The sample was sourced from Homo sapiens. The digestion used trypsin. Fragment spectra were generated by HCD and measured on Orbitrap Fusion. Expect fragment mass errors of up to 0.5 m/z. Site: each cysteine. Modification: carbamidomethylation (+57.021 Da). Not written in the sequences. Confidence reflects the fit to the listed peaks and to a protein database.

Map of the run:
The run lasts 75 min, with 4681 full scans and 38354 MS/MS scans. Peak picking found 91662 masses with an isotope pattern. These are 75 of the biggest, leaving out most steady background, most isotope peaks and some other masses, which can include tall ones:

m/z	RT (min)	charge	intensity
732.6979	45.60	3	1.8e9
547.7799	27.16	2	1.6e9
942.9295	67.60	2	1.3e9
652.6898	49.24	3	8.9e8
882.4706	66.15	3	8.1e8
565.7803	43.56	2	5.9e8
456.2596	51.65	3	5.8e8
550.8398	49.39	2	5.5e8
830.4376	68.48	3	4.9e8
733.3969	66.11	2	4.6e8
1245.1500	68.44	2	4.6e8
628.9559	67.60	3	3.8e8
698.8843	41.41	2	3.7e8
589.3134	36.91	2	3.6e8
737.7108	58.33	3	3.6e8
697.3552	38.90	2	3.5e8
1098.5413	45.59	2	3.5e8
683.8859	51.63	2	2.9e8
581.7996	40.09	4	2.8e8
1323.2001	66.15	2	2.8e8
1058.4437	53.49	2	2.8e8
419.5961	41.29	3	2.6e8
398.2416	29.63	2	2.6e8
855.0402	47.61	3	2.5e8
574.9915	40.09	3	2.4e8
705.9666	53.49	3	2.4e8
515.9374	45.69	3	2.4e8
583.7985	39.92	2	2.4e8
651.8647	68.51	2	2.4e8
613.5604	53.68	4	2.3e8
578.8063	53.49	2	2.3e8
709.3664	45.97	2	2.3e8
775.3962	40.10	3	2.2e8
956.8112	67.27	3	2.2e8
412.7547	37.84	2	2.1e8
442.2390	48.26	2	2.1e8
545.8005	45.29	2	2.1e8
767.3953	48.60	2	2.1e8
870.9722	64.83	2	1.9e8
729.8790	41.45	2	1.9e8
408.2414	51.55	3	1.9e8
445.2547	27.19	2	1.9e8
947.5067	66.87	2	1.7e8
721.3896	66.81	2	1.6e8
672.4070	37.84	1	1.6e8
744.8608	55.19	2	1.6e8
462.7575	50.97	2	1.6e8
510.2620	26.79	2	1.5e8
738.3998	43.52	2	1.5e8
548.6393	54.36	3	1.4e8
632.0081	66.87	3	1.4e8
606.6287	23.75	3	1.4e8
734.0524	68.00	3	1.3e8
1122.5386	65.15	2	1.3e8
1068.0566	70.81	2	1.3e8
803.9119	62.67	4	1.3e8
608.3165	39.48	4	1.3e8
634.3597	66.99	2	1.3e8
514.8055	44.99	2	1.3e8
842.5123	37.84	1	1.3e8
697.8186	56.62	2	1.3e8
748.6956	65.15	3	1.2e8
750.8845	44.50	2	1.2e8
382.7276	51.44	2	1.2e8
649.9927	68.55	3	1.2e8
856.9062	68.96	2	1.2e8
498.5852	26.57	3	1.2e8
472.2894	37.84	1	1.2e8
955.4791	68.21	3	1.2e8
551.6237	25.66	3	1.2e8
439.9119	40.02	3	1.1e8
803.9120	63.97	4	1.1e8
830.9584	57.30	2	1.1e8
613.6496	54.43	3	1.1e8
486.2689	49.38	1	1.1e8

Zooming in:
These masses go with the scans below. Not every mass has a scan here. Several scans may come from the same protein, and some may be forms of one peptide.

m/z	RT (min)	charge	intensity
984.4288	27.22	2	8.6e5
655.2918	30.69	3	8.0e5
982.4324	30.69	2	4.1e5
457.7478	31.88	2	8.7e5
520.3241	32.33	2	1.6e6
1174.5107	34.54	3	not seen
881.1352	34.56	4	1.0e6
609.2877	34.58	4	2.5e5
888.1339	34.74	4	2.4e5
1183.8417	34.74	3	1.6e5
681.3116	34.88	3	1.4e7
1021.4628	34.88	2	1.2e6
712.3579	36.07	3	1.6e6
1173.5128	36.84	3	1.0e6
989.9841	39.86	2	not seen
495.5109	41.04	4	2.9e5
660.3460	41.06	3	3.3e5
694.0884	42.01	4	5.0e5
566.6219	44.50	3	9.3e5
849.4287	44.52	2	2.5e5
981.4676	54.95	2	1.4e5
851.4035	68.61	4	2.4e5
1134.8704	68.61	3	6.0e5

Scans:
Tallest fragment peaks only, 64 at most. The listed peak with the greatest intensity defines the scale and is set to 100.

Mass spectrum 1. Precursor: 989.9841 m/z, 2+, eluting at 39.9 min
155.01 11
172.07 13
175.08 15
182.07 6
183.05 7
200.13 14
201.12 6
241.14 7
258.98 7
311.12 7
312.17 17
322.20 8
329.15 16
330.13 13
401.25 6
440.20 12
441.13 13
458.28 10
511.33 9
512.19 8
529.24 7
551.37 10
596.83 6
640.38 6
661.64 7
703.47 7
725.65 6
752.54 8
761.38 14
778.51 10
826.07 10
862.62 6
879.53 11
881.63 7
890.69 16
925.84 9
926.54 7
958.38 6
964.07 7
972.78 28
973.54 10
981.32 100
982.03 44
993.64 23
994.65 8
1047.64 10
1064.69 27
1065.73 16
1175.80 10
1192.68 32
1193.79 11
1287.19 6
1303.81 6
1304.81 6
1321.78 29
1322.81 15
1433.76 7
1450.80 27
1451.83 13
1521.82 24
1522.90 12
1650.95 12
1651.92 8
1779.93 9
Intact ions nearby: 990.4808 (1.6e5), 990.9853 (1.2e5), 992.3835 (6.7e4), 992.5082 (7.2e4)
Interpretation: QAEEAEEQSNVNLSKFR, 99%
Peak annotations: [(172.07, "a2+"), (175.08, "y1+"), (182.07, "b2-H2O+"), (183.05, "b2-NH3+"), (200.13, "b2+"), (311.12, "b3-H2O+"), (312.17, "b3-NH3+"), (322.20, "y2+"), (329.15, "b3+"), (440.20, "b4-H2O+"), (441.13, "b4-NH3+"), (458.28, "b4+"), (511.33, "b5-H2O+"), (529.24, "b5+"), (596.83, "y10++"), (640.38, "b6-H2O+"), (661.64, "y11++"), (752.54, "y13-H2O++"), (761.38, "y13++"), (826.07, "y14++"), (881.63, "y15-H2O++"), (890.69, "y15++"), (981.32, "precursor-H2O++"), (1047.64, "y9-NH3+"), (1064.69, "y9+"), (1065.73, "y9+ isotope"), (1192.68, "y10+"), (1193.79, "y10+ isotope"), (1303.81, "y11-H2O+"), (1321.78, "y11+"), (1322.81, "y11+ isotope"), (1433.76, "y12-NH3+"), (1450.80, "y12+"), (1451.83, "y12+ isotope"), (1521.82, "y13+"), (1522.90, "y13+ isotope"), (1650.95, "y14+"), (1651.92, "y14+ isotope"), (1779.93, "y15+")]

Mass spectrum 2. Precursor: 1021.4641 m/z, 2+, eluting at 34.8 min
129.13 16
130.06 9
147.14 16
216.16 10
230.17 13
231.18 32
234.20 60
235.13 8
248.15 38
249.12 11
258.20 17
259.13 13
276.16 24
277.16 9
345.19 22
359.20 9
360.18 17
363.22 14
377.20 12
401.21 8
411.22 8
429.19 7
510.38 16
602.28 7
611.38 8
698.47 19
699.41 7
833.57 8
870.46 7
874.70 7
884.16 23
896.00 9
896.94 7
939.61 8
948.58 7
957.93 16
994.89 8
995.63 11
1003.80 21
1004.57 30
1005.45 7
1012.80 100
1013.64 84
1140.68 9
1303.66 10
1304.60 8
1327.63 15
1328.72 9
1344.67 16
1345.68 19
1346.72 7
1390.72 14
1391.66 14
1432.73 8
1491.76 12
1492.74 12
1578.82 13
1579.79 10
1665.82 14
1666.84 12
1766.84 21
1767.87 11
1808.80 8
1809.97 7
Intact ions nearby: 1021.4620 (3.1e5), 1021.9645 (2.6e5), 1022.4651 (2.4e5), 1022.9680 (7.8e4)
Interpretation: QFTSSTSYNRGDSTFESK, 99%
Peak annotations: [(129.13, "y1-H2O+"), (147.14, "y1+"), (216.16, "y2-H2O+"), (234.20, "y2+"), (248.15, "a2+"), (258.20, "b2-H2O+"), (276.16, "b2+"), (345.19, "y3-H2O+"), (359.20, "b3-H2O+"), (360.18, "b3-NH3+"), (363.22, "y3+"), (377.20, "b3+"), (510.38, "y4+"), (611.38, "y5+"), (698.47, "y6+"), (699.41, "y6+ isotope"), (833.57, "y15++"), (870.46, "y8+"), (884.16, "y16++"), (1012.80, "precursor-H2O++"), (1140.68, "y10+"), (1303.66, "y11+"), (1304.60, "y11+ isotope"), (1327.63, "b12-NH3+"), (1328.72, "b12-NH3+ isotope"), (1344.67, "b12+"), (1390.72, "y12+"), (1391.66, "y12+ isotope"), (1491.76, "y13+"), (1492.74, "y13+ isotope"), (1578.82, "y14+"), (1579.79, "y14+ isotope"), (1665.82, "y15+"), (1666.84, "y15+ isotope"), (1766.84, "y16+"), (1767.87, "y16+ isotope"), (1808.80, "b16+"), (1809.97, "b16+ isotope")]

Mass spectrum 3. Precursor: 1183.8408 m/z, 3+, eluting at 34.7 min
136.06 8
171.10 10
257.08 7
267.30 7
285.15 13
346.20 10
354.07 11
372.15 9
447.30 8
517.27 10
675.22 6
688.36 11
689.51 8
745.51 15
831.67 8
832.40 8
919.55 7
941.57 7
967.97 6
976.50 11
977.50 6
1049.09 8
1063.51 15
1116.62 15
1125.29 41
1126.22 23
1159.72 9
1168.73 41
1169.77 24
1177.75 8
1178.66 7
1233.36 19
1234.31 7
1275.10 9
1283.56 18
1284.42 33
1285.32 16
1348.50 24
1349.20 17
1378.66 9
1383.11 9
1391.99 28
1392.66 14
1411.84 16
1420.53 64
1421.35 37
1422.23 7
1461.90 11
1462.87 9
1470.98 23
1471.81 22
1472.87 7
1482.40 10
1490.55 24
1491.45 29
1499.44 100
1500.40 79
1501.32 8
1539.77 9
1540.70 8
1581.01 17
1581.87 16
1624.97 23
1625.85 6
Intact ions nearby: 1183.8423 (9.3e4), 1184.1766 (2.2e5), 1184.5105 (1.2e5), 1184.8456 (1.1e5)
Interpretation: GGSTSYGTGSETESPRNPSSAGSW[Dioxidation]NSGSSGPGSTGNR, 85%; alternatively another sequence or form, 15%
Peak annotations: [(136.06, "imm. Y"), (285.15, "b4-H2O+"), (346.20, "y3+"), (372.15, "b5-H2O+"), (447.30, "y4+"), (517.27, "y5-NH3+"), (688.36, "y7+"), (745.51, "y8+"), (832.40, "y9+"), (919.55, "y10+"), (941.57, "y20++"), (976.50, "y11+"), (977.50, "y11+ isotope"), (1063.51, "y12+"), (1125.29, "y23++"), (1168.73, "y24++"), (1233.36, "y25++"), (1283.56, "y26++ or b14-H2O+"), (1348.50, "y27++"), (1378.66, "y14-NH3+"), (1391.99, "y28++"), (1420.53, "y29++"), (1470.98, "y30++ or b31-H2O++"), (1482.40, "y15+"), (1499.44, "y31++"), (1539.77, "y16+"), (1540.70, "y16+ isotope"), (1581.01, "y32++")]

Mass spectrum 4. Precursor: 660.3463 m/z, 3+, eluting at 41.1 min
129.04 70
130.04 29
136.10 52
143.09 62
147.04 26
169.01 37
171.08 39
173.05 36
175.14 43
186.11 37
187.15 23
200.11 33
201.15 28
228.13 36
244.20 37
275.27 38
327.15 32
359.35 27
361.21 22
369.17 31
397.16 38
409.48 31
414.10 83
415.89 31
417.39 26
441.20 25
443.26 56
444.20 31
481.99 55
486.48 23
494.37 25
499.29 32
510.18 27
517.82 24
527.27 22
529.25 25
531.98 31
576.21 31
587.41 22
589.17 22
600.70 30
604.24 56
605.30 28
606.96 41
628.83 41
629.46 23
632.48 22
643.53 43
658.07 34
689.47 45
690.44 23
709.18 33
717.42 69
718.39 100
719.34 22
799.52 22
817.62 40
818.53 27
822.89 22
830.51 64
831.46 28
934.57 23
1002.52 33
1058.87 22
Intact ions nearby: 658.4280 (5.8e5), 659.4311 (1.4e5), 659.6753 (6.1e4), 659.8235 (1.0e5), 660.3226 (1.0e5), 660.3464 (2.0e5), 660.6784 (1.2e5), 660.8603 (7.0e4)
Interpretation: RGLNYIIM[Oxidation]GQVGEDGRGK, 99%
Peak annotations: [(129.04, "a1+ or y1-H2O+"), (136.10, "imm. Y"), (147.04, "y1+"), (186.11, "a2+ or y2-H2O+"), (327.15, "b3+"), (359.35, "b6++"), (415.89, "b7++"), (417.39, "y4+"), (441.20, "b4+"), (517.82, "b9++"), (717.42, "b6+"), (718.39, "y7+"), (719.34, "y7+ isotope"), (799.52, "y8-H2O+"), (830.51, "b7+"), (831.46, "b7+ isotope"), (1002.52, "y10+")]

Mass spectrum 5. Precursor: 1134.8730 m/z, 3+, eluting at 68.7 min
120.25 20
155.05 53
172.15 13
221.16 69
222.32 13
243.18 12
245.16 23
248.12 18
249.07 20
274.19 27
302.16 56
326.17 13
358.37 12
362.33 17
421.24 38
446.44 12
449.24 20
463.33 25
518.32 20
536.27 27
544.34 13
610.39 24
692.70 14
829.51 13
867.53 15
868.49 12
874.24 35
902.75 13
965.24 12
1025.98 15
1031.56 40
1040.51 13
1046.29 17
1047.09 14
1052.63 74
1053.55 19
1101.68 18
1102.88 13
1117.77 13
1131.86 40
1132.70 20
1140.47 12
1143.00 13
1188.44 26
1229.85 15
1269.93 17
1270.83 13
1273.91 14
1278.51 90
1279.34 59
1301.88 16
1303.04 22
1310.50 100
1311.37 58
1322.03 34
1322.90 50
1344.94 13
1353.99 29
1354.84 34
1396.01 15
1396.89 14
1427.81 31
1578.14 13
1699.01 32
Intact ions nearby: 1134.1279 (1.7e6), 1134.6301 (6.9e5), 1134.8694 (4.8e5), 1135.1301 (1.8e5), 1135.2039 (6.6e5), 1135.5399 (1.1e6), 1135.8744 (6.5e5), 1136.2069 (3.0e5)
Interpretation: TFPGFFSPM[Oxidation]LGEFVSETESRGSESGIFTNTK, 90%
Peak annotations: [(120.25, "imm. F"), (221.16, "a2+"), (248.12, "y2+"), (249.07, "b2+"), (362.33, "y3+ or y6++"), (463.33, "y4+"), (610.39, "y5+"), (692.70, "y19+++ or y13++"), (867.53, "y8+"), (874.24, "y24+++"), (965.24, "y18++"), (1131.86, "y21++ or b20++"), (1140.47, "y11+"), (1188.44, "y22++"), (1303.04, "b24-H2O++"), (1310.50, "y24++"), (1353.99, "y25++"), (1578.14, "b29++ or y29++")]

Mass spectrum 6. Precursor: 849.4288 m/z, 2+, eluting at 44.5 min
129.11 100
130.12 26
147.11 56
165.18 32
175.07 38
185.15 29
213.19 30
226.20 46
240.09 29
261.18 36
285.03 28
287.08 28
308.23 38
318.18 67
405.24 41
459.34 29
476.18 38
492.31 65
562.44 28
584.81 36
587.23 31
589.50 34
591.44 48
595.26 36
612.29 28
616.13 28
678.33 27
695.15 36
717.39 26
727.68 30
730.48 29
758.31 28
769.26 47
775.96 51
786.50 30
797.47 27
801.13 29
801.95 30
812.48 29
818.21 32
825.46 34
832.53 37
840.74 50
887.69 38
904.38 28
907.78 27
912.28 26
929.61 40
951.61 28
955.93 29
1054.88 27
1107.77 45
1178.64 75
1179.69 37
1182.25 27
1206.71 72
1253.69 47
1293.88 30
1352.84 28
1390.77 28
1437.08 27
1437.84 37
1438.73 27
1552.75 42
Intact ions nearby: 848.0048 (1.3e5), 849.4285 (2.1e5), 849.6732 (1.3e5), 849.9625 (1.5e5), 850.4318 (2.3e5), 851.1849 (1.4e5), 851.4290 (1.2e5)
Interpretation: FCGTFRPGALVSSGNK, 99%
Peak annotations: [(129.11, "y1-H2O+"), (147.11, "y1+"), (261.18, "y2+"), (308.23, "b2+"), (318.18, "y3+"), (405.24, "y4+"), (492.31, "y5+"), (591.44, "y6+"), (595.26, "b5-H2O+"), (769.26, "b6+"), (775.96, "y15++"), (832.53, "y9+"), (840.74, "precursor-H2O++"), (929.61, "y10+"), (1107.77, "b10+"), (1206.71, "b11+"), (1293.88, "b12+"), (1352.84, "a13+"), (1390.77, "y14+"), (1437.84, "b14+"), (1438.73, "b14+ isotope")]

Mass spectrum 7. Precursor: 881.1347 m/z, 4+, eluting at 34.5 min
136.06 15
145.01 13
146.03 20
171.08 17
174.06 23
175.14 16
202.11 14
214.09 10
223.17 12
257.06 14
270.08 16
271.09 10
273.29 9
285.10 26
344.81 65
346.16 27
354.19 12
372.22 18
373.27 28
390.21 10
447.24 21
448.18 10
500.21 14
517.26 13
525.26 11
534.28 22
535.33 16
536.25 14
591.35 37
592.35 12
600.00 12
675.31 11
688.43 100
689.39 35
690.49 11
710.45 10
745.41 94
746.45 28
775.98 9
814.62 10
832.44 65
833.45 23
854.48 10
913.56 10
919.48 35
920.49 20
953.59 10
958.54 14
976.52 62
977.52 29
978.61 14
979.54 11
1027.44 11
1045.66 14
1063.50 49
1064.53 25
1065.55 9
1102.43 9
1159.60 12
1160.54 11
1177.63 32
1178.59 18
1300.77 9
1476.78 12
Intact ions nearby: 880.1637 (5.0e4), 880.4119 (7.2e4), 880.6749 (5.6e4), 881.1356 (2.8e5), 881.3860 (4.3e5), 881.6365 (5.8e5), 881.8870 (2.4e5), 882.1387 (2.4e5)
Interpretation: none found

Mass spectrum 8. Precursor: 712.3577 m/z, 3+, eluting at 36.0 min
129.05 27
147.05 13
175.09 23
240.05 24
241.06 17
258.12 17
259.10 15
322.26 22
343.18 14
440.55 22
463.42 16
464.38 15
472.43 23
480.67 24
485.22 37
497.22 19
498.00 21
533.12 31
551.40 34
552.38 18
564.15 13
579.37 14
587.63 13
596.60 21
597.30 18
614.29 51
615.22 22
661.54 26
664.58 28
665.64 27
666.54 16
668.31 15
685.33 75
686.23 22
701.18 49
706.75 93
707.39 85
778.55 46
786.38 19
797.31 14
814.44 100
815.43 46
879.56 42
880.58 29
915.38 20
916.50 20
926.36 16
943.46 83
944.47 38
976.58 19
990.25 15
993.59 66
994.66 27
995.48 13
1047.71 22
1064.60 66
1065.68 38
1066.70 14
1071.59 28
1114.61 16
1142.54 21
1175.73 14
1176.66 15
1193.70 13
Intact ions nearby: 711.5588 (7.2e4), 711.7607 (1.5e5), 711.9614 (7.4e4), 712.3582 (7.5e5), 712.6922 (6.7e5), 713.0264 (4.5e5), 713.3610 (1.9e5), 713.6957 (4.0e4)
Against scan 1, the neutral mass is about 156.10 Da heavier. The peaks in common include that scan's y1+, y2+, y9+ and y11++. Moved by the same mass: that scan's b3+ to 485.22 (b4+ here), b4+ to 614.29 (b5+ here), b5+ to 685.33 (b6+ here).
Interpretation: RQAEEAEEQSNVNLSKFR, 99%
Peak annotations: [(129.05, "a1+"), (175.09, "y1+"), (322.26, "y2+"), (343.18, "b6++"), (472.43, "b8++"), (485.22, "b4+"), (533.12, "y9++"), (551.40, "y14+++"), (597.30, "b5-NH3+ or y10++"), (614.29, "b5+"), (615.22, "b5+ isotope"), (661.54, "y11++"), (668.31, "b6-NH3+"), (685.33, "b6+"), (706.75, "precursor-H2O+++"), (786.38, "a7+"), (797.31, "b7-NH3+"), (814.44, "b7+"), (815.43, "b7+ isotope"), (915.38, "a8+"), (926.36, "b8-NH3+ or y16++"), (943.46, "b8+"), (944.47, "b8+ isotope"), (990.25, "y17++"), (1064.60, "y9+"), (1065.68, "y9+ isotope"), (1071.59, "b9+")]

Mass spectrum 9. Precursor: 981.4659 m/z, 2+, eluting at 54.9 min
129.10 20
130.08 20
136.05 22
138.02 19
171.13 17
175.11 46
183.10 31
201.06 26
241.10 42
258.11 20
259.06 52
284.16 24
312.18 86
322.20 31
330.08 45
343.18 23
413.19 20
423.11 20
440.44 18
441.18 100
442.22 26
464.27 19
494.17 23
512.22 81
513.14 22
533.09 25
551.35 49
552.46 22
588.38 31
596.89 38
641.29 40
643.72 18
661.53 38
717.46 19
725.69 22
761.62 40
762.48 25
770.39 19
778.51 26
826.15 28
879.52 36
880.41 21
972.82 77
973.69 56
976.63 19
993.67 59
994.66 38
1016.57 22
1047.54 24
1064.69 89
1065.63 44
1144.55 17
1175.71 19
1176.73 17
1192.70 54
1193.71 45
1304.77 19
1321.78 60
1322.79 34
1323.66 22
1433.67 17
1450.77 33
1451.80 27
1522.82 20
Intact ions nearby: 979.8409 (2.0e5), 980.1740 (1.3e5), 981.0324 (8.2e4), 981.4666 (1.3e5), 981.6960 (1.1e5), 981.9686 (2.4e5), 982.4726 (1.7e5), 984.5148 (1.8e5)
Compared with scan 1, this peptide measures about 17.04 Da lighter. Recurring here: scan 1's y9+, y10+, y10++, y11+, y11++, y12+, y13++ and y14++. Shifted by that mass: scan 1's b2+ to 183.10, b3+ to 312.18, b4+ to 441.18, b5+ to 512.22.
Interpretation: [Gln->pyro-Glu]-QAEEAEEQSNVNLSKFR, 99%
Peak annotations: [(175.11, "y1+"), (183.10, "b2+"), (284.16, "a3+"), (312.18, "b3+"), (322.20, "y2+"), (413.19, "a4+"), (423.11, "b4-H2O+"), (441.18, "b4+"), (442.22, "b4+ isotope"), (494.17, "b5-H2O+"), (512.22, "b5+"), (513.14, "b5+ isotope"), (533.09, "y9++"), (596.89, "y10++"), (641.29, "b6+"), (661.53, "y11++"), (761.62, "y13++"), (770.39, "b7+"), (826.15, "y14++"), (972.82, "precursor-H2O++"), (1047.54, "y9-NH3+"), (1064.69, "y9+"), (1065.63, "y9+ isotope"), (1175.71, "y10-NH3+"), (1176.73, "y10-NH3+ isotope"), (1192.70, "y10+"), (1193.71, "y10+ isotope"), (1304.77, "y11-NH3+"), (1321.78, "y11+"), (1322.79, "y11+ isotope"), (1433.67, "y12-NH3+"), (1450.77, "y12+"), (1451.80, "y12+ isotope")]

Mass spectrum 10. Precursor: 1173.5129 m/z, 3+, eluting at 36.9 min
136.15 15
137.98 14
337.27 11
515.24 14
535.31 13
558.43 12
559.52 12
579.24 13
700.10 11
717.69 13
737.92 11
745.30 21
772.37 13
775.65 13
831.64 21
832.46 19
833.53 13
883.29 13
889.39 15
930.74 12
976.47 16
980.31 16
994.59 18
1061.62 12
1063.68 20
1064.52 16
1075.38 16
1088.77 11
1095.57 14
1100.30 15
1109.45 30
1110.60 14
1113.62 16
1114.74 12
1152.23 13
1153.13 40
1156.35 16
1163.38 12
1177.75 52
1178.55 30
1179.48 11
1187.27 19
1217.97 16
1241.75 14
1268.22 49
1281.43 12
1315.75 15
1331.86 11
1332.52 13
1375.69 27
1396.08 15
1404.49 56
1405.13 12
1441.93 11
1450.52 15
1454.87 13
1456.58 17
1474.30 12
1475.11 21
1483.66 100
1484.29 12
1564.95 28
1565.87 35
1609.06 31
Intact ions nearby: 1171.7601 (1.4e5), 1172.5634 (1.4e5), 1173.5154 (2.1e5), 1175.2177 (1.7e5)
Against scan 3, this peptide measures about 30.98 Da lighter. The peaks in common include that scan's y8+, y9+ and y11+. Shifted by that mass, divided by the ion's charge: scan 3's y23++ to 1109.45, y24++ to 1153.13, y25++ to 1217.97, y27++ to 1332.52, y31++ to 1483.66.
Interpretation: GGSTSYGTGSETESPRNPSSAGSWN[Deamidated]SGSSGPGSTGNR, 50%; alternatively GGSTSYGTGSETESPRN[Deamidated]PSSAGSWNSGSSGPGSTGNR, 30%; alternatively another sequence or form, 20%
Peak annotations under the best match: [(136.15, "imm. Y"), (535.31, "b6-H2O+"), (745.30, "y8+"), (832.46, "y9+"), (833.53, "y9+ isotope"), (976.47, "y11+"), (1109.45, "y23++"), (1153.13, "y24++"), (1178.55, "y13+"), (1179.48, "y13+ isotope"), (1217.97, "y25++"), (1268.22, "y26++"), (1332.52, "y27++"), (1404.49, "y29++"), (1483.66, "y31++"), (1609.06, "y33++")]

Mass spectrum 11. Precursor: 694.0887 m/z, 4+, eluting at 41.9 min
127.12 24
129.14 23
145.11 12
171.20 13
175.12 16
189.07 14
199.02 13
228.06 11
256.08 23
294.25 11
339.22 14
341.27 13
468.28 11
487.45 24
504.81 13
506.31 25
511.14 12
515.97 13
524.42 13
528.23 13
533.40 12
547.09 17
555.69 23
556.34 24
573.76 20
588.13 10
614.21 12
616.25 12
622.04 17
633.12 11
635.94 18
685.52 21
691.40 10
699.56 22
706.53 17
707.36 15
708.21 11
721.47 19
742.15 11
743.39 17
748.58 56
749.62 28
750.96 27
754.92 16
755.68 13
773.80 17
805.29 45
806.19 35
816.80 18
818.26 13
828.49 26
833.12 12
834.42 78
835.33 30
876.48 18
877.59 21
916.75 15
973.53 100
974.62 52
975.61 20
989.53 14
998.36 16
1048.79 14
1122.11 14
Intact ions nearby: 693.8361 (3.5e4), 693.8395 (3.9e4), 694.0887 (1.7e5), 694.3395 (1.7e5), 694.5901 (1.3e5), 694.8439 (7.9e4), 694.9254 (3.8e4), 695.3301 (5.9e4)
Interpretation: GSESGIFTNTK[Methyl]ESSSHHPGIAEFPSR, 85%; alternatively another sequence or form, 15%
Peak annotations: [(127.12, "b2-H2O+"), (145.11, "b2+"), (175.12, "y1+"), (256.08, "b3-H2O+"), (341.27, "y3-H2O+"), (487.45, "y9++"), (506.31, "y4+"), (699.56, "y19+++"), (706.53, "y6+"), (748.58, "y20+++"), (754.92, "y14++ or b15-H2O++"), (805.29, "y22+++"), (834.42, "y23+++"), (876.48, "y8+"), (973.53, "y9+"), (974.62, "y9+ isotope"), (998.36, "y18++"), (1048.79, "y19++"), (1122.11, "y20++")]

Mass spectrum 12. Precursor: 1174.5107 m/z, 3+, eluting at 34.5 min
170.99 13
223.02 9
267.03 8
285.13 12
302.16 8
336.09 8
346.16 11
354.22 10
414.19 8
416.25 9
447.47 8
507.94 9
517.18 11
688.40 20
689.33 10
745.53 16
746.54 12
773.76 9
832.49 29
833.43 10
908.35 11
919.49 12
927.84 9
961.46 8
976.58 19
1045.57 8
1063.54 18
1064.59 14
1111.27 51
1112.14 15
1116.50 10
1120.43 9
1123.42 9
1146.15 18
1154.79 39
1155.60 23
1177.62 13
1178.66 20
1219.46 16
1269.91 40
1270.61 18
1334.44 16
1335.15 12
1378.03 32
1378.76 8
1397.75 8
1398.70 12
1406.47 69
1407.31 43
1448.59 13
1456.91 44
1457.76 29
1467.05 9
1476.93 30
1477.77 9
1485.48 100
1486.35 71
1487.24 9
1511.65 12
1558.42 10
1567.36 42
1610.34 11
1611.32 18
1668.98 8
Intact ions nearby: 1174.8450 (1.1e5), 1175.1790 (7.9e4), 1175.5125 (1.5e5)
Against scan 3, this peptide measures about 27.99 Da lighter. The peaks in common include scan 3's y3+, y4+, y7+, y8+, y9+, y10+, y11+ and y12+. Shifted by that mass, divided by the ion's charge: scan 3's y16+ to 1511.65, y20++ to 927.84, y23++ to 1111.27, y24++ to 1154.79, y25++ to 1219.46.
Interpretation: GGSTSYGTGSETESPRNPSSAGSW[Trp->Kynurenin]NSGSSGPGSTGNR, 80%; alternatively another sequence or form, 20%
Peak annotations: [(285.13, "b4-H2O+"), (346.16, "y3+"), (447.47, "y4+"), (688.40, "y7+"), (689.33, "y7+ isotope"), (745.53, "y8+"), (832.49, "y9+"), (833.43, "y9+ isotope"), (919.49, "y10+"), (927.84, "y20++"), (961.46, "b20-H2O++"), (976.58, "y11+"), (1045.57, "y12-H2O+"), (1063.54, "y12+"), (1064.59, "y12+ isotope"), (1111.27, "y23++"), (1154.79, "y24++"), (1177.62, "y13+"), (1219.46, "y25++"), (1269.91, "y26++"), (1334.44, "y27++"), (1378.03, "y28++"), (1398.70, "b15+"), (1406.47, "y29++"), (1456.91, "y30++"), (1485.48, "y31++"), (1511.65, "y16+"), (1610.34, "y33++")]

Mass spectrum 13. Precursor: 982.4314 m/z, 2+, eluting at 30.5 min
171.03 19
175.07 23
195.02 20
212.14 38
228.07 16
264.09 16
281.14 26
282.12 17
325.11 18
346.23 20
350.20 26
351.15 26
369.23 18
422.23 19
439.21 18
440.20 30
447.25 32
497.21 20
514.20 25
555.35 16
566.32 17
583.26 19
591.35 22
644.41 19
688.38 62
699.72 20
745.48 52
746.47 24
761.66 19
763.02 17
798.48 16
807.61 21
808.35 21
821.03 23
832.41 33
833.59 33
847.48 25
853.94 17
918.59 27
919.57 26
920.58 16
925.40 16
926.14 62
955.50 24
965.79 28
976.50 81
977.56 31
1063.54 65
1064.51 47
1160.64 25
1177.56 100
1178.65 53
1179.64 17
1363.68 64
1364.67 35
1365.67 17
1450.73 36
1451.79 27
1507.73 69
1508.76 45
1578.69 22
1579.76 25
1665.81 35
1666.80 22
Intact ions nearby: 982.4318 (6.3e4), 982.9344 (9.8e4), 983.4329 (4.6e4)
Compared with scan 3, this peptide measures about 1585.65 Da lighter. Shared peaks include that scan's y3+, y4+, y7+, y8+, y9+, y11+ and y12+.
Interpretation: NPSSAGSWNSGSSGPGSTGNR, 99%
Peak annotations: [(175.07, "y1+"), (195.02, "b2-NH3+"), (212.14, "b2+"), (281.14, "b3-H2O+"), (346.23, "y3+"), (369.23, "b4-NH3+"), (439.21, "b5-H2O+"), (440.20, "b5-NH3+"), (447.25, "y4+"), (497.21, "b6-NH3+"), (514.20, "b6+"), (583.26, "b7-H2O+"), (591.35, "y6+"), (688.38, "y7+"), (745.48, "y8+"), (746.47, "y8+ isotope"), (832.41, "y9+"), (833.59, "y18++"), (925.40, "y20++"), (976.50, "y11+"), (977.56, "y11+ isotope"), (1063.54, "y12+"), (1064.51, "y12+ isotope"), (1160.64, "y13-NH3+"), (1177.56, "y13+"), (1178.65, "y13+ isotope"), (1363.68, "y14+"), (1364.67, "y14+ isotope"), (1450.73, "y15+"), (1451.79, "y15+ isotope"), (1507.73, "y16+"), (1508.76, "y16+ isotope"), (1578.69, "y17+"), (1579.76, "y17+ isotope"), (1665.81, "y18+"), (1666.80, "y18+ isotope")]

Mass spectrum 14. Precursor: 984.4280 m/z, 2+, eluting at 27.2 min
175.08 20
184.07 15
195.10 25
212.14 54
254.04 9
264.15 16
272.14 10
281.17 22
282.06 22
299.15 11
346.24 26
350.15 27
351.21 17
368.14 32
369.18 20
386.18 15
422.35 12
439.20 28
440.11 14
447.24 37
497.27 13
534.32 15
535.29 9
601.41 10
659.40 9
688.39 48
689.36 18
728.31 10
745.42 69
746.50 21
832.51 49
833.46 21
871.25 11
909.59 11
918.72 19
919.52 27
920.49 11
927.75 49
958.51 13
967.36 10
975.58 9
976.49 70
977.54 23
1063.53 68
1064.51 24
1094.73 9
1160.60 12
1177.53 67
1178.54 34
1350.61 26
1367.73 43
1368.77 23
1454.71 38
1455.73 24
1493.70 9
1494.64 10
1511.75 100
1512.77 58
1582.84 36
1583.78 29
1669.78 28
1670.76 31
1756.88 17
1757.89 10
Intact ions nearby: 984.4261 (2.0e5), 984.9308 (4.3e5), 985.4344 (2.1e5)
Relative to scan 13, this peptide measures about 3.99 Da heavier. Recurring here: that scan's y3+, y4+, y7+, y8+, y9+, y11+, y12+ and y13+. Moved by the same mass: scan 13's y14+ to 1367.73, y15+ to 1454.71, y16+ to 1511.75, y17+ to 1582.84, y18+ to 1669.78.
Interpretation: NPSSAGSW[Trp->Kynurenin]NSGSSGPGSTGNR, 90%
Peak annotations: [(175.08, "y1+"), (184.07, "a2+"), (195.10, "b2-NH3+"), (212.14, "b2+"), (272.14, "y2-NH3+"), (281.17, "b3-H2O+"), (282.06, "b3-NH3+"), (299.15, "b3+"), (346.24, "y3+"), (368.14, "b4-H2O+"), (386.18, "b4+"), (439.20, "b5-H2O+"), (447.24, "y4+"), (497.27, "b6-NH3+"), (534.32, "y5+"), (601.41, "b7+"), (688.39, "y7+"), (689.36, "y7+ isotope"), (728.31, "y8-NH3+ or y15++"), (745.42, "y8+"), (746.50, "y8+ isotope"), (832.51, "y9+"), (833.46, "y9+ isotope"), (919.52, "y10+"), (920.49, "y10+ isotope"), (927.75, "y20++"), (958.51, "y11-H2O+"), (975.58, "precursor-H2O++"), (976.49, "y11+"), (977.54, "y11+ isotope"), (1063.53, "y12+"), (1064.51, "y12+ isotope"), (1160.60, "y13-NH3+"), (1177.53, "y13+"), (1178.54, "y13+ isotope"), (1350.61, "y14-NH3+"), (1367.73, "y14+"), (1368.77, "y14+ isotope"), (1454.71, "y15+"), (1455.73, "y15+ isotope"), (1493.70, "y16-H2O+ or a17+"), (1494.64, "y16-NH3+"), (1511.75, "y16+"), (1512.77, "y16+ isotope"), (1582.84, "y17+"), (1583.78, "y17+ isotope"), (1669.78, "y18+"), (1670.76, "y18+ isotope"), (1756.88, "y19+"), (1757.89, "y19+ isotope")]

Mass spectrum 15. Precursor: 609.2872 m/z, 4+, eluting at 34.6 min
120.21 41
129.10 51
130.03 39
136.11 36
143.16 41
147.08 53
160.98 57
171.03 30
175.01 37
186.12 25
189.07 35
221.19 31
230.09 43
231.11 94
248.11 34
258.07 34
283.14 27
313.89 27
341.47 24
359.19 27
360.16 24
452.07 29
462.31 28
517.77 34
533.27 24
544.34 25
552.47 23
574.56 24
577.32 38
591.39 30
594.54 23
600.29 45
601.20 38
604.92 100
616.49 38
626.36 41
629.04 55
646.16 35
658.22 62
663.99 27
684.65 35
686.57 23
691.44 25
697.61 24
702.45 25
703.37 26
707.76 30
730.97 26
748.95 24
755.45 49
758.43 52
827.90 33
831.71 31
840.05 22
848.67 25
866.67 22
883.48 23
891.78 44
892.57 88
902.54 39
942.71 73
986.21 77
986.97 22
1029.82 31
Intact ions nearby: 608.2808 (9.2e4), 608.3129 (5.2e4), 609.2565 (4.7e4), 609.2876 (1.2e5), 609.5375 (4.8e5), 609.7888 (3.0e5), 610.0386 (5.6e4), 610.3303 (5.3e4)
Against scan 2, the neutral mass is about 392.21 Da heavier. Recurring here: scan 2's y1+. Moved by the same mass, divided by the ion's charge: scan 2's y2+ to 626.36 (y5+ here), y3+ to 755.45 (y6+ here), y4+ to 902.54 (y7+ here), y15++ to 1029.82 (y18++ here).
Interpretation: QFTSSTSYNRGDSTFESK[Methyl]SYK, 70%; alternatively QFTSSTSYNRGDSTFESKSYK[Methyl], 15%; alternatively another sequence or form, 15%
Peak annotations under the best match: [(120.21, "imm. F"), (129.10, "y1-H2O+"), (136.11, "imm. Y"), (147.08, "y1+"), (248.11, "a2+"), (313.89, "y5++"), (359.19, "b3-H2O+"), (452.07, "y7++ or b8++"), (533.27, "b5-H2O+"), (594.54, "y10-H2O++"), (604.92, "precursor-H2O++++"), (626.36, "y5+"), (663.99, "b12-H2O++"), (755.45, "y6+"), (848.67, "y14++"), (891.78, "y15++"), (902.54, "y7+"), (942.71, "y16++"), (986.21, "y17++"), (1029.82, "y18++")]

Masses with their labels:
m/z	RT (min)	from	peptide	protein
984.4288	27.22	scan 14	NPSSAGSW[Trp->Kynurenin]NSGSSGPGSTGNR	FGA
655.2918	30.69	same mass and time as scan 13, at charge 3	NPSSAGSWNSGSSGPGSTGNR	FGA
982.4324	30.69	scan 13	NPSSAGSWNSGSSGPGSTGNR	FGA
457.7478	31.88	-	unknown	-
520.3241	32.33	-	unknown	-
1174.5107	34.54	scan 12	GGSTSYGTGSETESPRNPSSAGSW[Trp->Kynurenin]NSGSSGPGSTGNR (uncertain)	FGA, if the peptide is right
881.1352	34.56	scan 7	unknown	-
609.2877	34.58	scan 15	QFTSSTSYNRGDSTFESK[Methyl]SYK (site uncertain)	FGA
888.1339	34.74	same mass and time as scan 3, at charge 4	GGSTSYGTGSETESPRNPSSAGSW[Dioxidation]NSGSSGPGSTGNR	FGA
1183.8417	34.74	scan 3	GGSTSYGTGSETESPRNPSSAGSW[Dioxidation]NSGSSGPGSTGNR	FGA
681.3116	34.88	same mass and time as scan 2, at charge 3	QFTSSTSYNRGDSTFESK	FGA
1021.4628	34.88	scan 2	QFTSSTSYNRGDSTFESK	FGA
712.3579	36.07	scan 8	RQAEEAEEQSNVNLSKFR	MYH1
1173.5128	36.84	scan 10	GGSTSYGTGSETESPRNPSSAGSWN[Deamidated]SGSSGPGSTGNR (site uncertain)	FGA
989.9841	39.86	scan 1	QAEEAEEQSNVNLSKFR	MYH1
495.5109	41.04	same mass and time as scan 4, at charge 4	RGLNYIIM[Oxidation]GQVGEDGRGK	PCOLCE2
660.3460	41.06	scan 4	RGLNYIIM[Oxidation]GQVGEDGRGK	PCOLCE2
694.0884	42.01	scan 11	GSESGIFTNTK[Methyl]ESSSHHPGIAEFPSR	FGA
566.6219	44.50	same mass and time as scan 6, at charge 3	FCGTFRPGALVSSGNK	PCOLCE2
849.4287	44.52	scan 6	FCGTFRPGALVSSGNK	PCOLCE2
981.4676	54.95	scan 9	[Gln->pyro-Glu]-QAEEAEEQSNVNLSKFR	MYH1
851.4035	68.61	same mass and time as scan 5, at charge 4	TFPGFFSPM[Oxidation]LGEFVSETESRGSESGIFTNTK	FGA
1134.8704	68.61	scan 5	TFPGFFSPM[Oxidation]LGEFVSETESRGSESGIFTNTK	FGA

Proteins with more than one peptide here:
- Scans 1, 8 and 9: 2 peptides of Myosin-1 (MYH1, P12882). These scans cover residues 1884-1901 of its 1939 residues.
- Scans 2, 3, 5, 10, 11, 13, 14 and 15: 6 peptides of Fibrinogen alpha chain (FGA, P02671). These scans cover residues 272-308, 528-573 and 582-602 of its 866 residues. Scan 12 may belong here too.
- Scans 4 and 6: 2 peptides of Procollagen C-endopeptidase enhancer 2 (PCOLCE2, Q9UKZ9). These scans cover residues 106-121 and 372-389 of its 415 residues.